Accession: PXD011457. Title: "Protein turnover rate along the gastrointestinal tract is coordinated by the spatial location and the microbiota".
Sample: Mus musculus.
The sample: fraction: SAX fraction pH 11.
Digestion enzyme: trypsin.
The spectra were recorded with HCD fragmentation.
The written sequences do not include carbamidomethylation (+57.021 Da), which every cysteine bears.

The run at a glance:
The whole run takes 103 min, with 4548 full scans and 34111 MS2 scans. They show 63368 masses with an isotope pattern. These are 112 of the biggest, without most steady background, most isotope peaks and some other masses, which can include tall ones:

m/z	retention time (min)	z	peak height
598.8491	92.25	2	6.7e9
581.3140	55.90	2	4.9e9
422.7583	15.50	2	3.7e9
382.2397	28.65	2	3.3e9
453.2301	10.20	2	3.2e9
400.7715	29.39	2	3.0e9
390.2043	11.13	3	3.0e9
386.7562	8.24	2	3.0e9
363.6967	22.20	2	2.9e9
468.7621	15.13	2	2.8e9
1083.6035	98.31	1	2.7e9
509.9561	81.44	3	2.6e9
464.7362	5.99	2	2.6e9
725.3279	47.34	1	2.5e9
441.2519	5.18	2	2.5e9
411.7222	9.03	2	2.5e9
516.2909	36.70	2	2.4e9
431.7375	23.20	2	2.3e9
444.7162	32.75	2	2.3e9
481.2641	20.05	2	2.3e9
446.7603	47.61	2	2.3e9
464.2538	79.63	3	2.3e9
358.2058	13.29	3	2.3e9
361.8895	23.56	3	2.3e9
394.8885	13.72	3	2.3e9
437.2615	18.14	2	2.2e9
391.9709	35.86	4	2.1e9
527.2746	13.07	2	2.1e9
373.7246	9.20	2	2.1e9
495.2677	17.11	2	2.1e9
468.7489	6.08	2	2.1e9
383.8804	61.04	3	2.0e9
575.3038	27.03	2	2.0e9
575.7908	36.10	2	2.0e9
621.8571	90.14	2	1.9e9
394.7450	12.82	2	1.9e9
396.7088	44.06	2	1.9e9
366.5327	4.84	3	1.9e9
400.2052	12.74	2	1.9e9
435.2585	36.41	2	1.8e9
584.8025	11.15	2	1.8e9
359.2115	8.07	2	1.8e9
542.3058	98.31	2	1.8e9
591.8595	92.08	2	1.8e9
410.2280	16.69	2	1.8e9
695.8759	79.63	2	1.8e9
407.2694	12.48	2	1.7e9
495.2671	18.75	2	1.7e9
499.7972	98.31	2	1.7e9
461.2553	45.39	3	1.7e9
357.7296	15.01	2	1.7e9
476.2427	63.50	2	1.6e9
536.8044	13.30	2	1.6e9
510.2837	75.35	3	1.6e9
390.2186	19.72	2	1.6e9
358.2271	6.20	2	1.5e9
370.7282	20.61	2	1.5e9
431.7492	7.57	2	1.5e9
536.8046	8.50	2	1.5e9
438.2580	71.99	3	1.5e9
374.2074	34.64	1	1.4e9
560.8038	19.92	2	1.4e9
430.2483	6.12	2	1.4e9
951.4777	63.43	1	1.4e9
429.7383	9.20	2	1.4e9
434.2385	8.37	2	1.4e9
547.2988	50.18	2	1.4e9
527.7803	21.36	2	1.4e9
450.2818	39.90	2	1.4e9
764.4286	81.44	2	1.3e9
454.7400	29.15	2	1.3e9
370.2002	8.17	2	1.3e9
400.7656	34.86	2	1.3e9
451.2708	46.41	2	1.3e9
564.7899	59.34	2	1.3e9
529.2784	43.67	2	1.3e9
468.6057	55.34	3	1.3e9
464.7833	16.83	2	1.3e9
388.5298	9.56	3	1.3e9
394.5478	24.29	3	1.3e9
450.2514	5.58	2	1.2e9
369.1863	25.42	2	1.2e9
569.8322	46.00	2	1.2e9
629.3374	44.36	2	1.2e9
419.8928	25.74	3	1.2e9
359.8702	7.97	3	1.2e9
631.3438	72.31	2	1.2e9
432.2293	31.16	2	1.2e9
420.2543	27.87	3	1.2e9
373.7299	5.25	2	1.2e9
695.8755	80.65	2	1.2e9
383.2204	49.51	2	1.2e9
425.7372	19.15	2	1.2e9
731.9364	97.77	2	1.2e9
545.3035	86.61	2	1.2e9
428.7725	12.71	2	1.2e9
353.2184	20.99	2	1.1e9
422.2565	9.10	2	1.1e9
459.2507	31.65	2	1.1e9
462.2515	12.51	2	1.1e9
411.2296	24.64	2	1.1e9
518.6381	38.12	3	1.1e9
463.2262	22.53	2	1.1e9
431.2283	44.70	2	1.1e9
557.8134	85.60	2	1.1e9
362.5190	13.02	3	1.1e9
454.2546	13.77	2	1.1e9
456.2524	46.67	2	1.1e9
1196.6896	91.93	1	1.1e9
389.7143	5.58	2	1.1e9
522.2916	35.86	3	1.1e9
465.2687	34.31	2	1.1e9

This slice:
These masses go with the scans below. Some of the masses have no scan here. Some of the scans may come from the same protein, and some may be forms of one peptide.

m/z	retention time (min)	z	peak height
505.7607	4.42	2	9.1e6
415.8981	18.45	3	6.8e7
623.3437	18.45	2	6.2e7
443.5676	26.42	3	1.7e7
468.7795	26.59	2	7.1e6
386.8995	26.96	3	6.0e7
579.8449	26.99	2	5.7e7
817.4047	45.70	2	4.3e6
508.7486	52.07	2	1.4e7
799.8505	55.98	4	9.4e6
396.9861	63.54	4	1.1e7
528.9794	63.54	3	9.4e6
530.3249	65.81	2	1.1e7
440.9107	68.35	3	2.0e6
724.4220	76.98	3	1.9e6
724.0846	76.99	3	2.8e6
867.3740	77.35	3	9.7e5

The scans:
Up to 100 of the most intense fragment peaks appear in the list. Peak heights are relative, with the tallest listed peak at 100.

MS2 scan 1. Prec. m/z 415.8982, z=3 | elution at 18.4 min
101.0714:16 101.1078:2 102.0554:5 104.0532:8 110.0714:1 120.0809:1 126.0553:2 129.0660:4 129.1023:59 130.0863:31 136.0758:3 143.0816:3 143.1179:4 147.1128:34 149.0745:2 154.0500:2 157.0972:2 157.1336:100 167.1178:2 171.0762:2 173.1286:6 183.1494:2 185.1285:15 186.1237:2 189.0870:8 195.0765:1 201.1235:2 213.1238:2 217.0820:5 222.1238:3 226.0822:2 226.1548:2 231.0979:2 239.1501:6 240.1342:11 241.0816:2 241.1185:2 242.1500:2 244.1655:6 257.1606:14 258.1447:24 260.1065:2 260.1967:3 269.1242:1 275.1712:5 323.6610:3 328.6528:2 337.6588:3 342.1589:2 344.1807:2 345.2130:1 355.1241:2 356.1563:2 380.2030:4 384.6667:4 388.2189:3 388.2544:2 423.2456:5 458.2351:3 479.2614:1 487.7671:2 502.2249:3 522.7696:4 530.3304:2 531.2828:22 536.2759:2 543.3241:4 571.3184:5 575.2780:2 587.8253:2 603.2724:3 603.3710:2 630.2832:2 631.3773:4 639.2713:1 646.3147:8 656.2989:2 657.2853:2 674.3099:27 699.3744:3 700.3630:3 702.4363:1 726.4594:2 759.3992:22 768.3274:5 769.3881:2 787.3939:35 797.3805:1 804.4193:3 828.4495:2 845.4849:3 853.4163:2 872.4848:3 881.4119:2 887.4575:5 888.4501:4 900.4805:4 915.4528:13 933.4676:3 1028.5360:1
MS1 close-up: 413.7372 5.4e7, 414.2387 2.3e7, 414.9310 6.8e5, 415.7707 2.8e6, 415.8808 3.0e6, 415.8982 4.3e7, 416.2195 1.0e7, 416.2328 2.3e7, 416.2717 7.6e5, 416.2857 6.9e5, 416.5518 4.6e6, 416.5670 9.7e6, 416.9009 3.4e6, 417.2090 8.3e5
Suggested sequence: ALSEERTAIQK
Probability: 99%
Ion assignments: y1 (147.1128); y2 (275.1712); y3 (388.2544); y7 (845.4849); y7^2 (423.2456); y8^2 (487.7671); y9^2 (531.2828); y10^2 (587.8253); b2 (185.1285); b7 (787.3939); y1-H2O (129.1023); y1-NH3 (130.0863); y2-H2O (257.1606); y2-NH3 (258.1447); y7-NH3 (828.4495); y9-NH3^2 (522.7696); b2-H2O (167.1178); b7-H2O (769.3881); a2 (157.1336); a3 (244.1655); a7 (759.3992); internal-LS-CO (173.1286); internal-SE-CO (189.0870); internal-LS (201.1235); internal-SE (217.0820); internal-IQ (242.1500); internal-ERTA (458.2351); internal-SEER (502.2249); Q immonium (101.0714); K immonium (101.1078); E immonium (102.0554)

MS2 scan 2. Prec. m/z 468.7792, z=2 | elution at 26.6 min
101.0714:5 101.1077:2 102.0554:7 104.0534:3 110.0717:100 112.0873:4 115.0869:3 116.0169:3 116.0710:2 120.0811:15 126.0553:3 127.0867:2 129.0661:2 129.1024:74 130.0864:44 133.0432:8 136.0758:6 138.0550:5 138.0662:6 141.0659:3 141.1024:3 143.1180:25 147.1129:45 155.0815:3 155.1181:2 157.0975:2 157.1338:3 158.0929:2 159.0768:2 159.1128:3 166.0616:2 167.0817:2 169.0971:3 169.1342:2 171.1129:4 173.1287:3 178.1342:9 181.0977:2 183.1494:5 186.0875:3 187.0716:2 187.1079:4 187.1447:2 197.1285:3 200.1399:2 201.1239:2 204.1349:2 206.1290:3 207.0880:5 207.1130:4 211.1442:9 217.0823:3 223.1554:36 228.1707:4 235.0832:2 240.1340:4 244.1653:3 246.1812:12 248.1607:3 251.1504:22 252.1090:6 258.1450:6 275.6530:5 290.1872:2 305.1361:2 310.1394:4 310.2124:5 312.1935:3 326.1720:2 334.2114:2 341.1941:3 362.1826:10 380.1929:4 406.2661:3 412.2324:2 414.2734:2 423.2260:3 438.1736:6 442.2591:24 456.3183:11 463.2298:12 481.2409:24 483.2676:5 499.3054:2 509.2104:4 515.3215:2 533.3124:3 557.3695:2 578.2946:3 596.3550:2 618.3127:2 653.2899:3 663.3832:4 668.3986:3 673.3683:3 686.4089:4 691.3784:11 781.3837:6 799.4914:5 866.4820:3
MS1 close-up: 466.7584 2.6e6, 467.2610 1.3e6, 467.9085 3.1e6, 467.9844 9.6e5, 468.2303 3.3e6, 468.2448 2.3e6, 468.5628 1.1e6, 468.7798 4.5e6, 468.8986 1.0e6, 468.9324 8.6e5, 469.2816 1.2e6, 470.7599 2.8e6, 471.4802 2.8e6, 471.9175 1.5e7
Suggested sequence: HIETPLVK
Probability: 99%
Ion assignments: y1 (147.1129); y2 (246.1812); y4 (456.3183); y5 (557.3695); y6 (686.4089); y7 (799.4914); b2 (251.1504); b3 (380.1929); b4 (481.2409); b5 (578.2946); b6 (691.3784); y1-H2O (129.1024); y1-NH3 (130.0864); y2-H2O (228.1707); y6-H2O (668.3986); b3-H2O (362.1826); b4-H2O (463.2298); b6-H2O (673.3683); a2 (223.1554); a6 (663.3832); internal-PL-CO (183.1494); internal-PL (211.1442); internal-PLV (310.2124); internal-TPL (312.1935); K immonium (101.1077); E immonium (102.0554); H immonium (110.0717)

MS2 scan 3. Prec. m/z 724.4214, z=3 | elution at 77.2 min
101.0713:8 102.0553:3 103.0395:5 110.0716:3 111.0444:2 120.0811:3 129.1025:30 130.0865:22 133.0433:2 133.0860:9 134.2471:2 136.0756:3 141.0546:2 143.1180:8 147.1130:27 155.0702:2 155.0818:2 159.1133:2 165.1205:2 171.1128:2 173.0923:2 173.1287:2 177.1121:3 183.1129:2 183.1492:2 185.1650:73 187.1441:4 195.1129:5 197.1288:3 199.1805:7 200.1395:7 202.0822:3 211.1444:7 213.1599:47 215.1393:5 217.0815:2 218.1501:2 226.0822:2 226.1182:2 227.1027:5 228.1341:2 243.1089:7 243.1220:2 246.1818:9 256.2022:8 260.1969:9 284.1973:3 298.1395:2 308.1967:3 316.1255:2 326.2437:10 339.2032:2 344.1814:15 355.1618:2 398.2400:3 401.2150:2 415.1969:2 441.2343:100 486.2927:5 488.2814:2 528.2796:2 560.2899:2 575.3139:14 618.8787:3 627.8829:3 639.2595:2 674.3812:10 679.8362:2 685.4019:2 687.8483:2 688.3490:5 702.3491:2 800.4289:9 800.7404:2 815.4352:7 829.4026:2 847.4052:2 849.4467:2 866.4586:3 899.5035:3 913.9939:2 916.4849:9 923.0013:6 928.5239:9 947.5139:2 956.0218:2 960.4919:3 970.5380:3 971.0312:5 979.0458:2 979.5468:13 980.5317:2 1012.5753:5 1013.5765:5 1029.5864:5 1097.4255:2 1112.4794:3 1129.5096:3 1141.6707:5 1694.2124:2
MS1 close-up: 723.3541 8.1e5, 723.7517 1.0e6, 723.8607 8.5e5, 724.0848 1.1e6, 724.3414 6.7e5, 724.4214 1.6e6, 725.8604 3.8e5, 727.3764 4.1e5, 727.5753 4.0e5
Suggested sequence: IVLISRSQ[Deamidated]DKLNQVSNNIK as its M+1 isotope
Probability: 85%
Ion assignments: y1 (147.1130); y2 (260.1969); y4 (488.2814); y5 (575.3139); y6 (674.3812); y8 (916.4849); y9 (1029.5864); y15^2 (866.4586); y16^2 (923.0013); y17^2 (979.5468); b2 (213.1599); b3 (326.2437); b9 (1013.5765); b10 (1141.6707); b11^2 (627.8829); b17^2 (956.0218); b18^2 (1012.5753); y1-H2O (129.1025); y1-NH3 (130.0865); y16-H2O^2 (913.9939); y17-H2O^2 (970.5380); y17-NH3^2 (971.0312); b11-H2O^2 (618.8787); b17-NH3^2 (947.5139); a2 (185.1650); internal-LN-CO (200.1395); internal-SN (202.0822); internal-SQ[Deamidated] (217.0815); internal-LN (228.1341); internal-NQ (243.1089); internal-SNN (316.1255); internal-VSNN (415.1969); Q immonium (101.0713)

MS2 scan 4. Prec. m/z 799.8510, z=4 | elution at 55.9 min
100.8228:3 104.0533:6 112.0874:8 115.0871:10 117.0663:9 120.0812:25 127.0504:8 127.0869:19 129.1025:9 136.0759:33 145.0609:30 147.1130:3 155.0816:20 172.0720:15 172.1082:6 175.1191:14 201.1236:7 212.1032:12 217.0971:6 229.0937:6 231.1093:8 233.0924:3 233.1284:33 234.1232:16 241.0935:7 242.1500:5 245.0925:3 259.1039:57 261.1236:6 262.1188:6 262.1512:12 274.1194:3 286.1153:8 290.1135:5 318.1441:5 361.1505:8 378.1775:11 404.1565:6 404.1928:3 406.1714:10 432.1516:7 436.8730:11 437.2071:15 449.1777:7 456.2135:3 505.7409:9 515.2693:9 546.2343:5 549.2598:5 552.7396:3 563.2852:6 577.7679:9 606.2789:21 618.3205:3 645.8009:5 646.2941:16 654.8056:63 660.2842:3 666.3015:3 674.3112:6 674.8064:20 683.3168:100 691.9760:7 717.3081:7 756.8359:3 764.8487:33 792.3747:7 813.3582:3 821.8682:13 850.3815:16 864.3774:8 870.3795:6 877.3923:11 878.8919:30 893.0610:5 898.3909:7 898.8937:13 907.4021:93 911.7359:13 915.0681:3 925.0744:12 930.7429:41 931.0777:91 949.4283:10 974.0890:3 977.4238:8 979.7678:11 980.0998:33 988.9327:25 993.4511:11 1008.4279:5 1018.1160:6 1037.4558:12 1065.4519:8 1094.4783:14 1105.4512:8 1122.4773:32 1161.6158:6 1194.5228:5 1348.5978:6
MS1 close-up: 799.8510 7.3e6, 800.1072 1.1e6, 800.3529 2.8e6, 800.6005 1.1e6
Suggested sequence: SGNFGGSRNMGGPYGGGNYGPGGSGGSGGYGGRSR as its M+1 isotope
Probability: 99%
Ion assignments: y1 (175.1191); y2 (262.1512); y11^2 (505.7409); y12^2 (549.2598); y13^2 (577.7679); y14^2 (606.2789); y15^2 (654.8056); y15^3 (436.8730); y16^2 (683.3168); y17^2 (764.8487); y18^2 (821.8682); y19^2 (850.3815); y20^2 (878.8919); y21^2 (907.4021); y22^2 (988.9327); y23^2 (1037.4558); y23^3 (691.9760); y25^2 (1094.4783); y30^3 (911.7359); y31^3 (930.7429); y32^3 (979.7678); b2 (145.0609); b3 (259.1039); b4 (406.1714); b9 (877.3923); b10 (1008.4279); b11 (1065.4519); b12 (1122.4773); y5-NH3 (515.2693); y8-NH3 (792.3747); y11-NH3 (993.4511); y14-NH3 (1194.5228); y15-H2O^2 (645.8009); y15-NH3^2 (646.2941); y16-NH3 (1348.5978); y16-H2O^2 (674.3112); y16-NH3^2 (674.8064); y18-NH3^2 (813.3582); y20-NH3^2 (870.3795); y21-H2O^2 (898.3909); y21-NH3^2 (898.8937); b2-H2O (127.0504); b3-H2O (241.0935); b12-NH3 (1105.4512); b12-H2O^2 (552.7396); a2 (117.0663); a3 (231.1093); a4 (378.1775); internal-GP-CO (127.0869); internal-GP (155.0816); internal-GN (172.0720); internal-GGP (212.1032); internal-GGN (229.0937); internal-PY-CO (233.1284); internal-NF-CO (234.1232); internal-PY (261.1236); internal-NF (262.1188); internal-GGGN (286.1153); internal-GPY (318.1441); internal-PYGGGN (546.2343); M immonium (104.0533); R-NH3 immonium (112.0874); F immonium (120.0812); Y immonium (136.0759); y15^3 13C (437.2071); y31^3 13C (931.0777); y32^3 13C (980.0998)

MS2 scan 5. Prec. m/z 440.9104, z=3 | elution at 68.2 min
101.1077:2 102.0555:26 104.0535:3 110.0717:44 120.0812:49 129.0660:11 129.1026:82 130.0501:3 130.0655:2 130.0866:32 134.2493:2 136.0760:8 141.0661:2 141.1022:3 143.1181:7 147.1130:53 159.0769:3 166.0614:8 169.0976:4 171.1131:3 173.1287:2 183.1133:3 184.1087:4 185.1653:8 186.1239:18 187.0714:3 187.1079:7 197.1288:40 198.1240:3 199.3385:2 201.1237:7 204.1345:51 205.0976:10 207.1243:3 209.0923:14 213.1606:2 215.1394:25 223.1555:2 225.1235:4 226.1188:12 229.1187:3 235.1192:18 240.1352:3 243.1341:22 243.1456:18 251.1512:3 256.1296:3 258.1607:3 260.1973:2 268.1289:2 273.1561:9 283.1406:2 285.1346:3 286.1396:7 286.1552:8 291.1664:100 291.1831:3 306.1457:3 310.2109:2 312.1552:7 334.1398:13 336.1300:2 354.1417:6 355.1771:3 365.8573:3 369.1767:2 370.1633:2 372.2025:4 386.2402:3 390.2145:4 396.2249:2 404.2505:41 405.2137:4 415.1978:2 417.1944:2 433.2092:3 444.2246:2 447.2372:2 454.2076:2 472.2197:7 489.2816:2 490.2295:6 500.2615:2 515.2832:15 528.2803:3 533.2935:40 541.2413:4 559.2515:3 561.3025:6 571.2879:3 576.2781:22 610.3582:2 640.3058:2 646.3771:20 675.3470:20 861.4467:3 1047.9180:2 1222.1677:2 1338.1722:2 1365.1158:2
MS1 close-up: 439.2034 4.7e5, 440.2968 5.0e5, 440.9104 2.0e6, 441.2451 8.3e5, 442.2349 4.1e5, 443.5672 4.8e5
Suggested sequence: NKFGEVLEISGK
Probability: 99%
Ion assignments: y1 (147.1130); y2 (204.1345); y3 (291.1664); y4 (404.2505); y5 (533.2935); y6 (646.3771); b2 (243.1456); b3 (390.2145); b4 (447.2372); b5 (576.2781); b6 (675.3470); y1-H2O (129.1026); y1-NH3 (130.0866); y2-H2O (186.1239); y2-NH3 (187.1079); y3-H2O (273.1561); y4-H2O (386.2402); y5-H2O (515.2832); b2-NH3 (226.1188); b3-H2O (372.2025); b5-NH3 (559.2515); internal-GE-CO (159.0769); internal-IS-CO (173.1287); internal-IS-H2O (183.1133); internal-VL-CO (185.1653); internal-GE (187.0714); internal-IS (201.1237); internal-FG (205.0976); internal-VL (213.1606); internal-LE-CO (215.1394); internal-LE-H2O (225.1235); internal-EV (229.1187); internal-LE (243.1341); internal-GEV-H2O (268.1289); internal-GEV (286.1396); internal-FGE (334.1398); internal-FGEV (433.2092); K immonium (101.1077); E immonium (102.0555); F immonium (120.0812)

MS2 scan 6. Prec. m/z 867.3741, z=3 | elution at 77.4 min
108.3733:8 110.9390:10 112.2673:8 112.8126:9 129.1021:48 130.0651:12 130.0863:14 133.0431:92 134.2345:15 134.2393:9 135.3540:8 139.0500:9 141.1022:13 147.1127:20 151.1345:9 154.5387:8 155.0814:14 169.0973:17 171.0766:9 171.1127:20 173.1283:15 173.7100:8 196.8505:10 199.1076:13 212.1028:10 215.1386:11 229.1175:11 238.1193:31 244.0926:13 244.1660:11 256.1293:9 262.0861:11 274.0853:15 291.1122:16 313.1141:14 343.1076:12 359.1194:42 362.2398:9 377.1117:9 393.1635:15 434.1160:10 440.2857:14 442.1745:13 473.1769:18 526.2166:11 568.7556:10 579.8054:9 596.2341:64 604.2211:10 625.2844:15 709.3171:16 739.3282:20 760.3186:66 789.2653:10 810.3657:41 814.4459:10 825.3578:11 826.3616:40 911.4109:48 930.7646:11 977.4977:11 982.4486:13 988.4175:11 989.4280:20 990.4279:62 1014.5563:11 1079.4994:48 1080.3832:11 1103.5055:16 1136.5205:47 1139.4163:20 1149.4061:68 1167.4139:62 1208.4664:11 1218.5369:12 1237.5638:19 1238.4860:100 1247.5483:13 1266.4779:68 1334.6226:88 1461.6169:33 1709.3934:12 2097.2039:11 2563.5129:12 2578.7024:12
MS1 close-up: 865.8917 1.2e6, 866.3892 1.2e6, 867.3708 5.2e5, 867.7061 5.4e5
Suggested sequence: [Acetyl]-ACCVARCCSVPTGPATTICSSDK
Probability: 99%
Ion assignments: y1 (147.1127); y5 (596.2341); y6 (709.3171); y7 (810.3657); y8 (911.4109); y9 (982.4486); y10 (1079.4994); y11 (1136.5205); y12 (1237.5638); y13 (1334.6226); b2 (274.0853); b3 (434.1160); b5 (604.2211); b6 (760.3186); b8 (1080.3832); b9 (1167.4139); b10 (1266.4779); y1-H2O (129.1021); y1-NH3 (130.0863); y18-NH3^2 (990.4279); b9-H2O (1149.4061); a9 (1139.4163); a10 (1238.4860); internal-PA-CO (141.1022); internal-GP (155.0814); internal-PA (169.0973); internal-VA (171.1127); internal-PT (199.1076); internal-TI (215.1386); internal-PTG-H2O (238.1193); internal-PTG (256.1293); C(cam) immonium (133.0431)

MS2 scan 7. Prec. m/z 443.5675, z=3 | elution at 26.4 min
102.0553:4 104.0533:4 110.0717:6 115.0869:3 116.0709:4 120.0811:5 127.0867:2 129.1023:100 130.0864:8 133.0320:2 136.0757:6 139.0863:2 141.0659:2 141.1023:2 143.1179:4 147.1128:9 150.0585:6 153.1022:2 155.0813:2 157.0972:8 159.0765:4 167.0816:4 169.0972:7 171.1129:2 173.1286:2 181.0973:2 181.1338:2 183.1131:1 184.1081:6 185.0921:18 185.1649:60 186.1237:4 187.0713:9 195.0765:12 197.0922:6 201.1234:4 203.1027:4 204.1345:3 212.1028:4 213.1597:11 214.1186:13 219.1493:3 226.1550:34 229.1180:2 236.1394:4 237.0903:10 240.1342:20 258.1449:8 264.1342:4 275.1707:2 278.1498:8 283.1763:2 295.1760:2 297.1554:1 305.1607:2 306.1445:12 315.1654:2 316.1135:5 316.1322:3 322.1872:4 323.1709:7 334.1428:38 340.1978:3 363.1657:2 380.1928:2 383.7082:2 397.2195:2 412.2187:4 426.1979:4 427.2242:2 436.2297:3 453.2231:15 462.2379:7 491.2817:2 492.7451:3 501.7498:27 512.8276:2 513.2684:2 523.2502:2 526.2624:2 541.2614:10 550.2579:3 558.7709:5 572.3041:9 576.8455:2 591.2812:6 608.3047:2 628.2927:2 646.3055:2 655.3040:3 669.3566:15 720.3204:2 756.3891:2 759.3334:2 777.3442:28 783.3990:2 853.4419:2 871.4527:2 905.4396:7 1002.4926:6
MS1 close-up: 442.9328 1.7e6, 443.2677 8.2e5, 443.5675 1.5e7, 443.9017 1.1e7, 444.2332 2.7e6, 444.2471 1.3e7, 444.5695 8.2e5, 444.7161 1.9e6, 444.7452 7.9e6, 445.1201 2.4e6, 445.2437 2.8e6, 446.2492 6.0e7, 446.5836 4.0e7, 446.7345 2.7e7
Suggested sequence: none found

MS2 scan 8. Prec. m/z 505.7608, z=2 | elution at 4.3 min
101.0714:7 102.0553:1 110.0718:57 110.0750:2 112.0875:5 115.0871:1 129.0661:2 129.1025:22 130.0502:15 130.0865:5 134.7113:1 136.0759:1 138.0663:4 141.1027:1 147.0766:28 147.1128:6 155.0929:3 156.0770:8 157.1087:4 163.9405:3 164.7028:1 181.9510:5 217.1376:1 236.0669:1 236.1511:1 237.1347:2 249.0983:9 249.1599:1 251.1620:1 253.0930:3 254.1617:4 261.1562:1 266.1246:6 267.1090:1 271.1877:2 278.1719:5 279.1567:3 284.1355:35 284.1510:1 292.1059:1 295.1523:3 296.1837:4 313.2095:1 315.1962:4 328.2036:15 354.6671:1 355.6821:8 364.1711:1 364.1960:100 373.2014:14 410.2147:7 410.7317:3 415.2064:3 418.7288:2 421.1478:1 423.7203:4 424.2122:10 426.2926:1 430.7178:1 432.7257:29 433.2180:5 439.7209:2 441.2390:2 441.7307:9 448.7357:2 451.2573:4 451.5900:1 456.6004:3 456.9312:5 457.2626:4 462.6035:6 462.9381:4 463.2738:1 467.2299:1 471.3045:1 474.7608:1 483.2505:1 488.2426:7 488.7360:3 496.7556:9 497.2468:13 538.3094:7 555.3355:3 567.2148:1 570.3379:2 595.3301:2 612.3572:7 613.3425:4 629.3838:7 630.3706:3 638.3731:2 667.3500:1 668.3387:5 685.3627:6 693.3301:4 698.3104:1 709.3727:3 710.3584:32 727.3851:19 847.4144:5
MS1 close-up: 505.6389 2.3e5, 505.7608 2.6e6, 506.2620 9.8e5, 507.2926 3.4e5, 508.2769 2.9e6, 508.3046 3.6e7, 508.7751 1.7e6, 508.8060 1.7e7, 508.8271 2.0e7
Suggested sequence: RRIEGDHQ
Probability: 99%
Ion assignments: y1 (147.0766); y2 (284.1355); y6 (698.3104); b2 (313.2095); b3 (426.2926); b4 (555.3355); b4^2 (278.1719); b5 (612.3572); b6 (727.3851); b6^2 (364.1960); b7^2 (432.7257); y1-H2O (129.0661); y1-NH3 (130.0502); y2-H2O (266.1246); y2-NH3 (267.1090); y5-H2O (567.2148); b2-NH3 (296.1837); b4-NH3 (538.3094); b5-NH3 (595.3301); b6-H2O (709.3727); b6-NH3 (710.3584); b6-NH3^2 (355.6821); b7-NH3 (847.4144); b7-H2O^2 (423.7203); b7-NH3^2 (424.2122); precursor-H2O^2 (496.7556); precursor-NH3^2 (497.2468); internal-DH (253.0930); Q immonium (101.0714); E immonium (102.0553); H immonium (110.0718); R-NH3 immonium (112.0875)

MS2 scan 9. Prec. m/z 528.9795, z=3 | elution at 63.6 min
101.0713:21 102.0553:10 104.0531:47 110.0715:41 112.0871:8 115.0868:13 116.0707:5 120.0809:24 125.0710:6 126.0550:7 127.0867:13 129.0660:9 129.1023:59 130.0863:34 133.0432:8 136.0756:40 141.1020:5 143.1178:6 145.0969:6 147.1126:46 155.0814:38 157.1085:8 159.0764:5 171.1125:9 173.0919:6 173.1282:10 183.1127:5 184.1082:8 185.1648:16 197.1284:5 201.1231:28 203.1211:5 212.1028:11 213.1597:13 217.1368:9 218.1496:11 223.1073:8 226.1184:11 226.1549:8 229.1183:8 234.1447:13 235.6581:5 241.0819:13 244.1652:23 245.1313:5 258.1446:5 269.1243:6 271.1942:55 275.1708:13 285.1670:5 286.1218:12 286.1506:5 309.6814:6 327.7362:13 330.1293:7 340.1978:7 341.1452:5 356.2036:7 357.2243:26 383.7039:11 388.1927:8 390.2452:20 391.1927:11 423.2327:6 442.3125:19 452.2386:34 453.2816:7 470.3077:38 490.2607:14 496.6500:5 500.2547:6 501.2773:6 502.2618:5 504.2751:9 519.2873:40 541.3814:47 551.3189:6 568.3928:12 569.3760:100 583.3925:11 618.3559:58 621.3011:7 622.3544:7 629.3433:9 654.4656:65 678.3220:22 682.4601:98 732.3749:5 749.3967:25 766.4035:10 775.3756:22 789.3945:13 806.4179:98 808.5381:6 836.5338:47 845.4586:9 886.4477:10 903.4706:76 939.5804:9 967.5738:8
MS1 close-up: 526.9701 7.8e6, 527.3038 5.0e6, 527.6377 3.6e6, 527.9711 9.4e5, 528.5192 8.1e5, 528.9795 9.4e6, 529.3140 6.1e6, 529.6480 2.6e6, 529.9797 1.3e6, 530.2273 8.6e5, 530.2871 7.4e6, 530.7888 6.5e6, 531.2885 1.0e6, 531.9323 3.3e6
Suggested sequence: VTRLVLPGMVERSK
Probability: 99%
Ion assignments: y1 (147.1126); y2 (234.1447); y3 (390.2452); y4 (519.2873); y5 (618.3559); y5^2 (309.6814); y6 (749.3967); y7 (806.4179); y8 (903.4706); y8^2 (452.2386); b2 (201.1231); b3 (357.2243); b4 (470.3077); b4^2 (235.6581); b5 (569.3760); b6 (682.4601); b8 (836.5338); b9 (967.5738); y1-H2O (129.1023); y1-NH3 (130.0863); y4-H2O (501.2773); y4-NH3 (502.2618); y6-NH3 (732.3749); y7-NH3 (789.3945); y8-NH3 (886.4477); b2-H2O (183.1127); b3-NH3 (340.1978); b4-NH3 (453.2816); a2 (173.1282); a4 (442.3125); a5 (541.3814); a6 (654.4656); a8 (808.5381); a9 (939.5804); internal-PG-CO (127.0867); internal-PG (155.0814); internal-LV-CO (185.1648); internal-LV (213.1597); internal-VE (229.1183); internal-PGM (286.1218); internal-ER (286.1506); E immonium (102.0553); M immonium (104.0531); R-NH3 immonium (112.0871)

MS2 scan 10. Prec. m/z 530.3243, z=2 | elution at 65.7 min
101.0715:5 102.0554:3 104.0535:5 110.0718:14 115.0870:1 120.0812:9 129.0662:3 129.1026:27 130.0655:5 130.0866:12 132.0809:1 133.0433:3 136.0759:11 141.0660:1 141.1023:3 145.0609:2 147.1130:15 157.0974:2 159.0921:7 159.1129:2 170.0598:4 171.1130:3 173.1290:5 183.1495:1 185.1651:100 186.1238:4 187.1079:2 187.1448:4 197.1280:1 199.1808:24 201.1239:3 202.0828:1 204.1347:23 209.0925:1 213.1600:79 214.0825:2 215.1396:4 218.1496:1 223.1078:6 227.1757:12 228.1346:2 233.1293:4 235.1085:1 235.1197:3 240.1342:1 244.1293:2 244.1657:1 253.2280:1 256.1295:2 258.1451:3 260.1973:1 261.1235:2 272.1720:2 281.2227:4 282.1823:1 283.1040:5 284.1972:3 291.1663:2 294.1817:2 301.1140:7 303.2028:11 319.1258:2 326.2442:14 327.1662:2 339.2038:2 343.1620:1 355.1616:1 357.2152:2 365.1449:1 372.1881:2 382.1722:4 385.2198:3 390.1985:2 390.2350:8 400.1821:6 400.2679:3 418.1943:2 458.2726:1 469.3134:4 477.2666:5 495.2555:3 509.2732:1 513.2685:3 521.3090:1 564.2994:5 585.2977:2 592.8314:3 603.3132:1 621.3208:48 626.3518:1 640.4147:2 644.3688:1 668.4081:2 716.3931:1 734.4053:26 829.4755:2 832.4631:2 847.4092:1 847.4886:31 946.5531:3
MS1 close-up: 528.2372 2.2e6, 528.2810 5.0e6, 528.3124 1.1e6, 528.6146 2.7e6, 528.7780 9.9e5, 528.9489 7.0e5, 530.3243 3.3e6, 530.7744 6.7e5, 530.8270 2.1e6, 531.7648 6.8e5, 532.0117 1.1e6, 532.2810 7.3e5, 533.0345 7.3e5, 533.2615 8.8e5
Suggested sequence: LVLLGSSSVGK
Probability: 99%
Ion assignments: y1 (147.1130); y2 (204.1347); y3 (303.2028); y4 (390.2350); y5 (477.2666); y6 (564.2994); y7 (621.3208); y8 (734.4053); y9 (847.4886); y10 (946.5531); b2 (213.1600); b3 (326.2442); y1-H2O (129.1026); y1-NH3 (130.0866); y2-H2O (186.1238); y2-NH3 (187.1079); y7-H2O (603.3132); y8-H2O (716.3931); y9-H2O (829.4755); a2 (185.1651); internal-GS (145.0609); internal-VG (157.0974); internal-LG (171.1130); internal-LL-CO (199.1808); internal-LL (227.1757); internal-LGS-H2O (240.1342); internal-SVG (244.1293); internal-LGS (258.1451); internal-LLG (284.1972); internal-GSSS (319.1258)

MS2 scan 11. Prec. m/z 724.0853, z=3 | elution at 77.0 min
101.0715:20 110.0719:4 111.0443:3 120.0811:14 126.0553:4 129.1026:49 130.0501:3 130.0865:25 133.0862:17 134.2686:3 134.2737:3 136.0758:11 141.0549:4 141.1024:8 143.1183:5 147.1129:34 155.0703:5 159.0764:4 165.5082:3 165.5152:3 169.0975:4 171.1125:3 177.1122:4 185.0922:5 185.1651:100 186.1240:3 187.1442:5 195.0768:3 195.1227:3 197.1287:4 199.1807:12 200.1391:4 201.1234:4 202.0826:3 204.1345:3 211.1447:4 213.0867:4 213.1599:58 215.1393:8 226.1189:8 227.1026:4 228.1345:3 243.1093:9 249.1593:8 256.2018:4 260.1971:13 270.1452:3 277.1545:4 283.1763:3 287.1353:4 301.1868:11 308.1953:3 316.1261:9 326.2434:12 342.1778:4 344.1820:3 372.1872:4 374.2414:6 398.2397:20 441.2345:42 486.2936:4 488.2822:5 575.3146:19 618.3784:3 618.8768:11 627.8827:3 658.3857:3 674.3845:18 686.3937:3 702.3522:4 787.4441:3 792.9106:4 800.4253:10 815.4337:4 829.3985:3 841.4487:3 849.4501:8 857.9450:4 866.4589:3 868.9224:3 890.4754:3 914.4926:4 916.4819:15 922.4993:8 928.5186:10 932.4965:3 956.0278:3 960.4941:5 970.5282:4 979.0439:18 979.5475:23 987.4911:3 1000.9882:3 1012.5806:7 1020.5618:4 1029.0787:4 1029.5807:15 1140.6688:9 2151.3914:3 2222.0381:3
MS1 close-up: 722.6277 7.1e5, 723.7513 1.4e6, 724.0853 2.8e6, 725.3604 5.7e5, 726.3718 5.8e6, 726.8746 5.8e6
Suggested sequence: IVLISRSQDKLNQVSNNIK as its M+1 isotope
Probability: 99%
Ion assignments: y1 (147.1129); y2 (260.1971); y3 (374.2414); y4 (488.2822); y5 (575.3146); y6 (674.3845); y8 (916.4819); y16^2 (922.4993); y17^2 (979.0439); b2 (213.1599); b3 (326.2434); b9 (1012.5806); b10 (1140.6688); y1-H2O (129.1026); y1-NH3 (130.0865); y17-NH3^2 (970.5282); b11-H2O^2 (618.3784); a2 (185.1651); internal-LN-CO (200.1391); internal-IS (201.1234); internal-SN (202.0826); internal-LN (228.1345); internal-NQ (243.1093); internal-SNN (316.1261); internal-NQV (342.1778); internal-QDK (372.1872); Q immonium (101.0715); b11-H2O^2 13C (618.8768); y17^2 13C (979.5475)

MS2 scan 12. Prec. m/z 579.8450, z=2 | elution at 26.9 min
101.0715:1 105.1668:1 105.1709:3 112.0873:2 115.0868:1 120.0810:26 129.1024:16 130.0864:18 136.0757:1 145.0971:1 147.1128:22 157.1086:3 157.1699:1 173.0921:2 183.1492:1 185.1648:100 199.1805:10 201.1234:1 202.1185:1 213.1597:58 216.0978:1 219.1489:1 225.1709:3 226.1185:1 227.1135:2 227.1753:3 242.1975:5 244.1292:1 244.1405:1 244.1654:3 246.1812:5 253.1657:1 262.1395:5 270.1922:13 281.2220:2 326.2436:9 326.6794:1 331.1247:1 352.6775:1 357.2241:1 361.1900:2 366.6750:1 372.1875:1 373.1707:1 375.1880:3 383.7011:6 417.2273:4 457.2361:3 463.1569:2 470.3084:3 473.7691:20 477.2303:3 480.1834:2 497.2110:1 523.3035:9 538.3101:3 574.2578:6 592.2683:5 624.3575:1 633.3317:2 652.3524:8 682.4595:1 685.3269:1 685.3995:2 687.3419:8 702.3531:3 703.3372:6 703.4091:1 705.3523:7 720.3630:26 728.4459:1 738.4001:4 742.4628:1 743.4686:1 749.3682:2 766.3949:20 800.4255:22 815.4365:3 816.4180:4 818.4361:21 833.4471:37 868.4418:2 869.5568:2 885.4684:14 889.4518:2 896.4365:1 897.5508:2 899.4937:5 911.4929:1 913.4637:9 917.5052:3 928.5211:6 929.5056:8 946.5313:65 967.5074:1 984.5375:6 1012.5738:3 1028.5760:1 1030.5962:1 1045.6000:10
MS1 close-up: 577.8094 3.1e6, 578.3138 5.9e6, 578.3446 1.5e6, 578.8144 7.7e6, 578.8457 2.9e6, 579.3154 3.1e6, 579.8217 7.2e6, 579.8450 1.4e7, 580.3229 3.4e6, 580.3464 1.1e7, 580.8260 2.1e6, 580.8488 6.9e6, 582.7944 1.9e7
Suggested sequence: IVLISRSQDK
Probability: 99%
Ion assignments: y1 (147.1128); y2 (262.1395); y4 (477.2303); y5 (633.3317); y6 (720.3630); y7 (833.4471); y7^2 (417.2273); y8 (946.5313); y8^2 (473.7691); y9 (1045.6000); y9^2 (523.3035); b2 (213.1597); b3 (326.2436); b6 (682.4595); b8 (897.5508); b9 (1012.5738); y1-H2O (129.1024); y1-NH3 (130.0864); y2-H2O (244.1292); y3-H2O (372.1875); y3-NH3 (373.1707); y6-H2O (702.3531); y6-NH3 (703.3372); y7-H2O (815.4365); y7-NH3 (816.4180); y8-H2O (928.5211); y8-NH3 (929.5056); y9-NH3 (1028.5760); a2 (185.1648); a8 (869.5568); internal-LI-CO (199.1805); internal-IS (201.1234); internal-SQ (216.0978); internal-LI (227.1753); internal-SR (244.1405); internal-SQD (331.1247); internal-ISR (357.2241); internal-LISR (470.3084); Q immonium (101.0715); R-NH3 immonium (112.0873)
Likely interfering peptide: RIPGNNNFVK, 2+, precursor 579.82. Ions: y2 (246.1812); b2 (270.1922); b5 (538.3101); b6 (652.3524); b7 (766.3949); y8 (889.4518); b8 (913.4637)

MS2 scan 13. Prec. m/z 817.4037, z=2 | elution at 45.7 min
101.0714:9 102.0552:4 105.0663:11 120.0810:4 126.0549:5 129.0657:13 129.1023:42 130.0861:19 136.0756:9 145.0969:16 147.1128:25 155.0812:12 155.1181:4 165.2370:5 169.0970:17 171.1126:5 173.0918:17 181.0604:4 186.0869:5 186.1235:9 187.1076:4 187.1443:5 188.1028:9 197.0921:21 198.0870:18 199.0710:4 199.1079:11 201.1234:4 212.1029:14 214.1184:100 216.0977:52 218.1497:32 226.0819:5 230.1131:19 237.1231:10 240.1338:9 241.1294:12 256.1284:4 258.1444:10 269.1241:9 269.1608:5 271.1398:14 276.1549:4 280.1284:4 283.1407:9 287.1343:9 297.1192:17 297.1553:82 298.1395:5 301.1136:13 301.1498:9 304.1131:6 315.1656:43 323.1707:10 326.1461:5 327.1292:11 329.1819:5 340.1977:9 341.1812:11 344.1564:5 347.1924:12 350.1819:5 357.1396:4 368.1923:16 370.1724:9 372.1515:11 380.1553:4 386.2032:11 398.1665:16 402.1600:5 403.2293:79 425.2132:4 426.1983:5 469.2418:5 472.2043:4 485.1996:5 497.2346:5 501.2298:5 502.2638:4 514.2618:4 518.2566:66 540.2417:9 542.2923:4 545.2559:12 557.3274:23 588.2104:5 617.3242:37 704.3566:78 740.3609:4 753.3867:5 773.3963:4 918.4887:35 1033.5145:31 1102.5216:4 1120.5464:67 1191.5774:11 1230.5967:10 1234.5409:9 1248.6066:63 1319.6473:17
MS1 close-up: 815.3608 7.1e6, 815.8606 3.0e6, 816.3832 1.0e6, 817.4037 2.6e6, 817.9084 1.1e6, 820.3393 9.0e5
Suggested sequence: VNTAGASDTLSVN[Deamidated]GQAK
Probability: 99%
Ion assignments: y1 (147.1128); y2 (218.1497); y4 (403.2293); y5 (518.2566); y6 (617.3242); y7 (704.3566); y9 (918.4887); y10 (1033.5145); y11 (1120.5464); y12 (1191.5774); y13 (1248.6066); y14 (1319.6473); b2 (214.1184); b3 (315.1656); b4 (386.2032); b6 (514.2618); y1-H2O (129.1023); y1-NH3 (130.0861); y2-NH3 (201.1234); y3-NH3 (329.1819); y5-NH3 (501.2298); y13-H2O (1230.5967); b2-NH3 (197.0921); b3-H2O (297.1553); b3-NH3 (298.1395); b4-H2O (368.1923); b5-H2O (425.2132); b5-NH3 (426.1983); b6-NH3 (497.2346); a2 (186.1235); internal-AG (129.0657); internal-TA-CO (145.0969); internal-TA-H2O (155.0812); internal-SV-H2O (169.0970); internal-TA (173.0918); internal-GQ (186.0869); internal-SV (187.1076); internal-NT-CO (188.1028); internal-NT-H2O (198.0870); internal-TAG-H2O (212.1029); internal-NT (216.0977); internal-TAG (230.1131); internal-NTA-H2O (269.1241); internal-NTA (287.1343); internal-N[Deamidated]GQ (301.1136); internal-TAGA (301.1498); internal-SDT (304.1131); internal-NTAG (344.1564); internal-N[Deamidated]GQA (372.1515); Q immonium (101.0714)

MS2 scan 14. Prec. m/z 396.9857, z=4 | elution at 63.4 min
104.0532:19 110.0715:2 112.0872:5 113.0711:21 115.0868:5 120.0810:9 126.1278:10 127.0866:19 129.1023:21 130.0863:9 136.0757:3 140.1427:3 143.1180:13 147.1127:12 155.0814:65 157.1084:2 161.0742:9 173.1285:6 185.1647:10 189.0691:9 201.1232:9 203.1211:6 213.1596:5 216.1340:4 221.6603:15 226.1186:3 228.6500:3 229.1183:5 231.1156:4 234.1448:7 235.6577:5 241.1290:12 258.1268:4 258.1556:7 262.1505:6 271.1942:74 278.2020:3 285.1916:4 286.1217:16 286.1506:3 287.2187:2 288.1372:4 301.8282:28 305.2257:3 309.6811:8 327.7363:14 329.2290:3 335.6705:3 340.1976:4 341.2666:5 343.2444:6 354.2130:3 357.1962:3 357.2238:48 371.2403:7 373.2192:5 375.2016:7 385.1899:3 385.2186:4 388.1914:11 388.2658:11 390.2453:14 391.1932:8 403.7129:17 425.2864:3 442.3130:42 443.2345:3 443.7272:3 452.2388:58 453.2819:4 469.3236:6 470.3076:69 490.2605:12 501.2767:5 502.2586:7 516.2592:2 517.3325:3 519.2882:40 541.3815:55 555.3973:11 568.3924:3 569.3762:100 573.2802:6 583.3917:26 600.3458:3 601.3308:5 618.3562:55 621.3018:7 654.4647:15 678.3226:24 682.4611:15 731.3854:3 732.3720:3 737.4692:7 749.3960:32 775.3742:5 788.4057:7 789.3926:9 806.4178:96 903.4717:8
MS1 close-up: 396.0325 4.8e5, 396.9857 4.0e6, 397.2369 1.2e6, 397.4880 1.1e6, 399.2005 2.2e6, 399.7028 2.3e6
Same neutral mass as scan 9, in a different charge state and at about the same time. The peaks in common include that scan's y3, y4, y5, y5^2, y6, y7, y8 and y8^2.
Suggested sequence: VTRLVLPGMVERSK
Probability: 99%
Ion assignments: y1 (147.1127); y2 (234.1448); y3 (390.2453); y4 (519.2882); y5 (618.3562); y5^2 (309.6811); y6 (749.3960); y6^2 (375.2016); y7 (806.4178); y7^2 (403.7129); y8 (903.4717); y8^2 (452.2388); y8^3 (301.8282); b2 (201.1232); b3 (357.2238); b4 (470.3076); b4^2 (235.6577); b5 (569.3762); b5^2 (285.1916); b6 (682.4611); y1-H2O (129.1023); y1-NH3 (130.0863); y2-H2O (216.1340); y3-NH3 (373.2192); y4-H2O (501.2767); y4-NH3 (502.2586); y5-H2O (600.3458); y5-NH3 (601.3308); y6-H2O (731.3854); y6-NH3 (732.3720); y7-H2O (788.4057); y7-NH3 (789.3926); y8-H2O^2 (443.2345); y8-NH3^2 (443.7272); b3-NH3 (340.1976); b4-NH3 (453.2819); a2 (173.1285); a3 (329.2290); a4 (442.3130); a5 (541.3815); a6 (654.4647); internal-PG-CO (127.0866); internal-PG (155.0814); internal-GM-CO (161.0742); internal-LV-CO (185.1647); internal-GM (189.0691); internal-MV-CO (203.1211); internal-LV (213.1596); internal-VE (229.1183); internal-MV (231.1156); internal-TR (258.1556); internal-PGM (286.1217); internal-ER (286.1506); internal-GMV (288.1372); internal-TRL (371.2403); internal-PGMV (385.1899); internal-VER (385.2186); internal-MVER (516.2592); M immonium (104.0532); R-NH3 immonium (112.0872)

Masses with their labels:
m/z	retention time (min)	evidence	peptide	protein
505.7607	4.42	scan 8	RRIEGDHQ	Tmod3
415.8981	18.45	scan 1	ALSEERTAIQK	Uso1
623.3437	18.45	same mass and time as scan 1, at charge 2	ALSEERTAIQK	Uso1
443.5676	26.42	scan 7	unassigned	-
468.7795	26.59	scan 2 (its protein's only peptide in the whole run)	HIETPLVK	Lpin2 (rests on one peptide)
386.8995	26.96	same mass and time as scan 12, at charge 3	IVLISRSQDK	Hsd17b12
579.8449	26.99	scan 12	IVLISRSQDK	Hsd17b12
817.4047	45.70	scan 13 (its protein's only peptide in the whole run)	VNTAGASDTLSVN[Deamidated]GQAK	Acbd3 (rests on one peptide)
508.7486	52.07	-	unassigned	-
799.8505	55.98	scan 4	SGNFGGSRNMGGPYGGGNYGPGGSGGSGGYGGRSR as its M+1 isotope	Hnrnpa2b1
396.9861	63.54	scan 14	VTRLVLPGMVERSK	Hsd17b12
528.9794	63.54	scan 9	VTRLVLPGMVERSK	Hsd17b12
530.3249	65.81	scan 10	LVLLGSSSVGK	Rab17
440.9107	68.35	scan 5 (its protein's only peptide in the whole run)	NKFGEVLEISGK	Pdcl3 (rests on one peptide)
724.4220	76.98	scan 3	IVLISRSQ[Deamidated]DKLNQVSNNIK as its M+1 isotope	Hsd17b12
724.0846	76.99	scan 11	IVLISRSQDKLNQVSNNIK as its M+1 isotope	Hsd17b12
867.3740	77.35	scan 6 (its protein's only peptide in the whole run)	[Acetyl]-ACCVARCCSVPTGPATTICSSDK	Krtap3-1 (or a close relative) (rests on one peptide)

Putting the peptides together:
- Scans 3, 9, 11, 12 and 14: 3 peptides of Very-long-chain 3-oxoacyl-CoA reductase (Hsd17b12, O70503). These scans cover residues 77-95 and 168-181 of its 312 residues.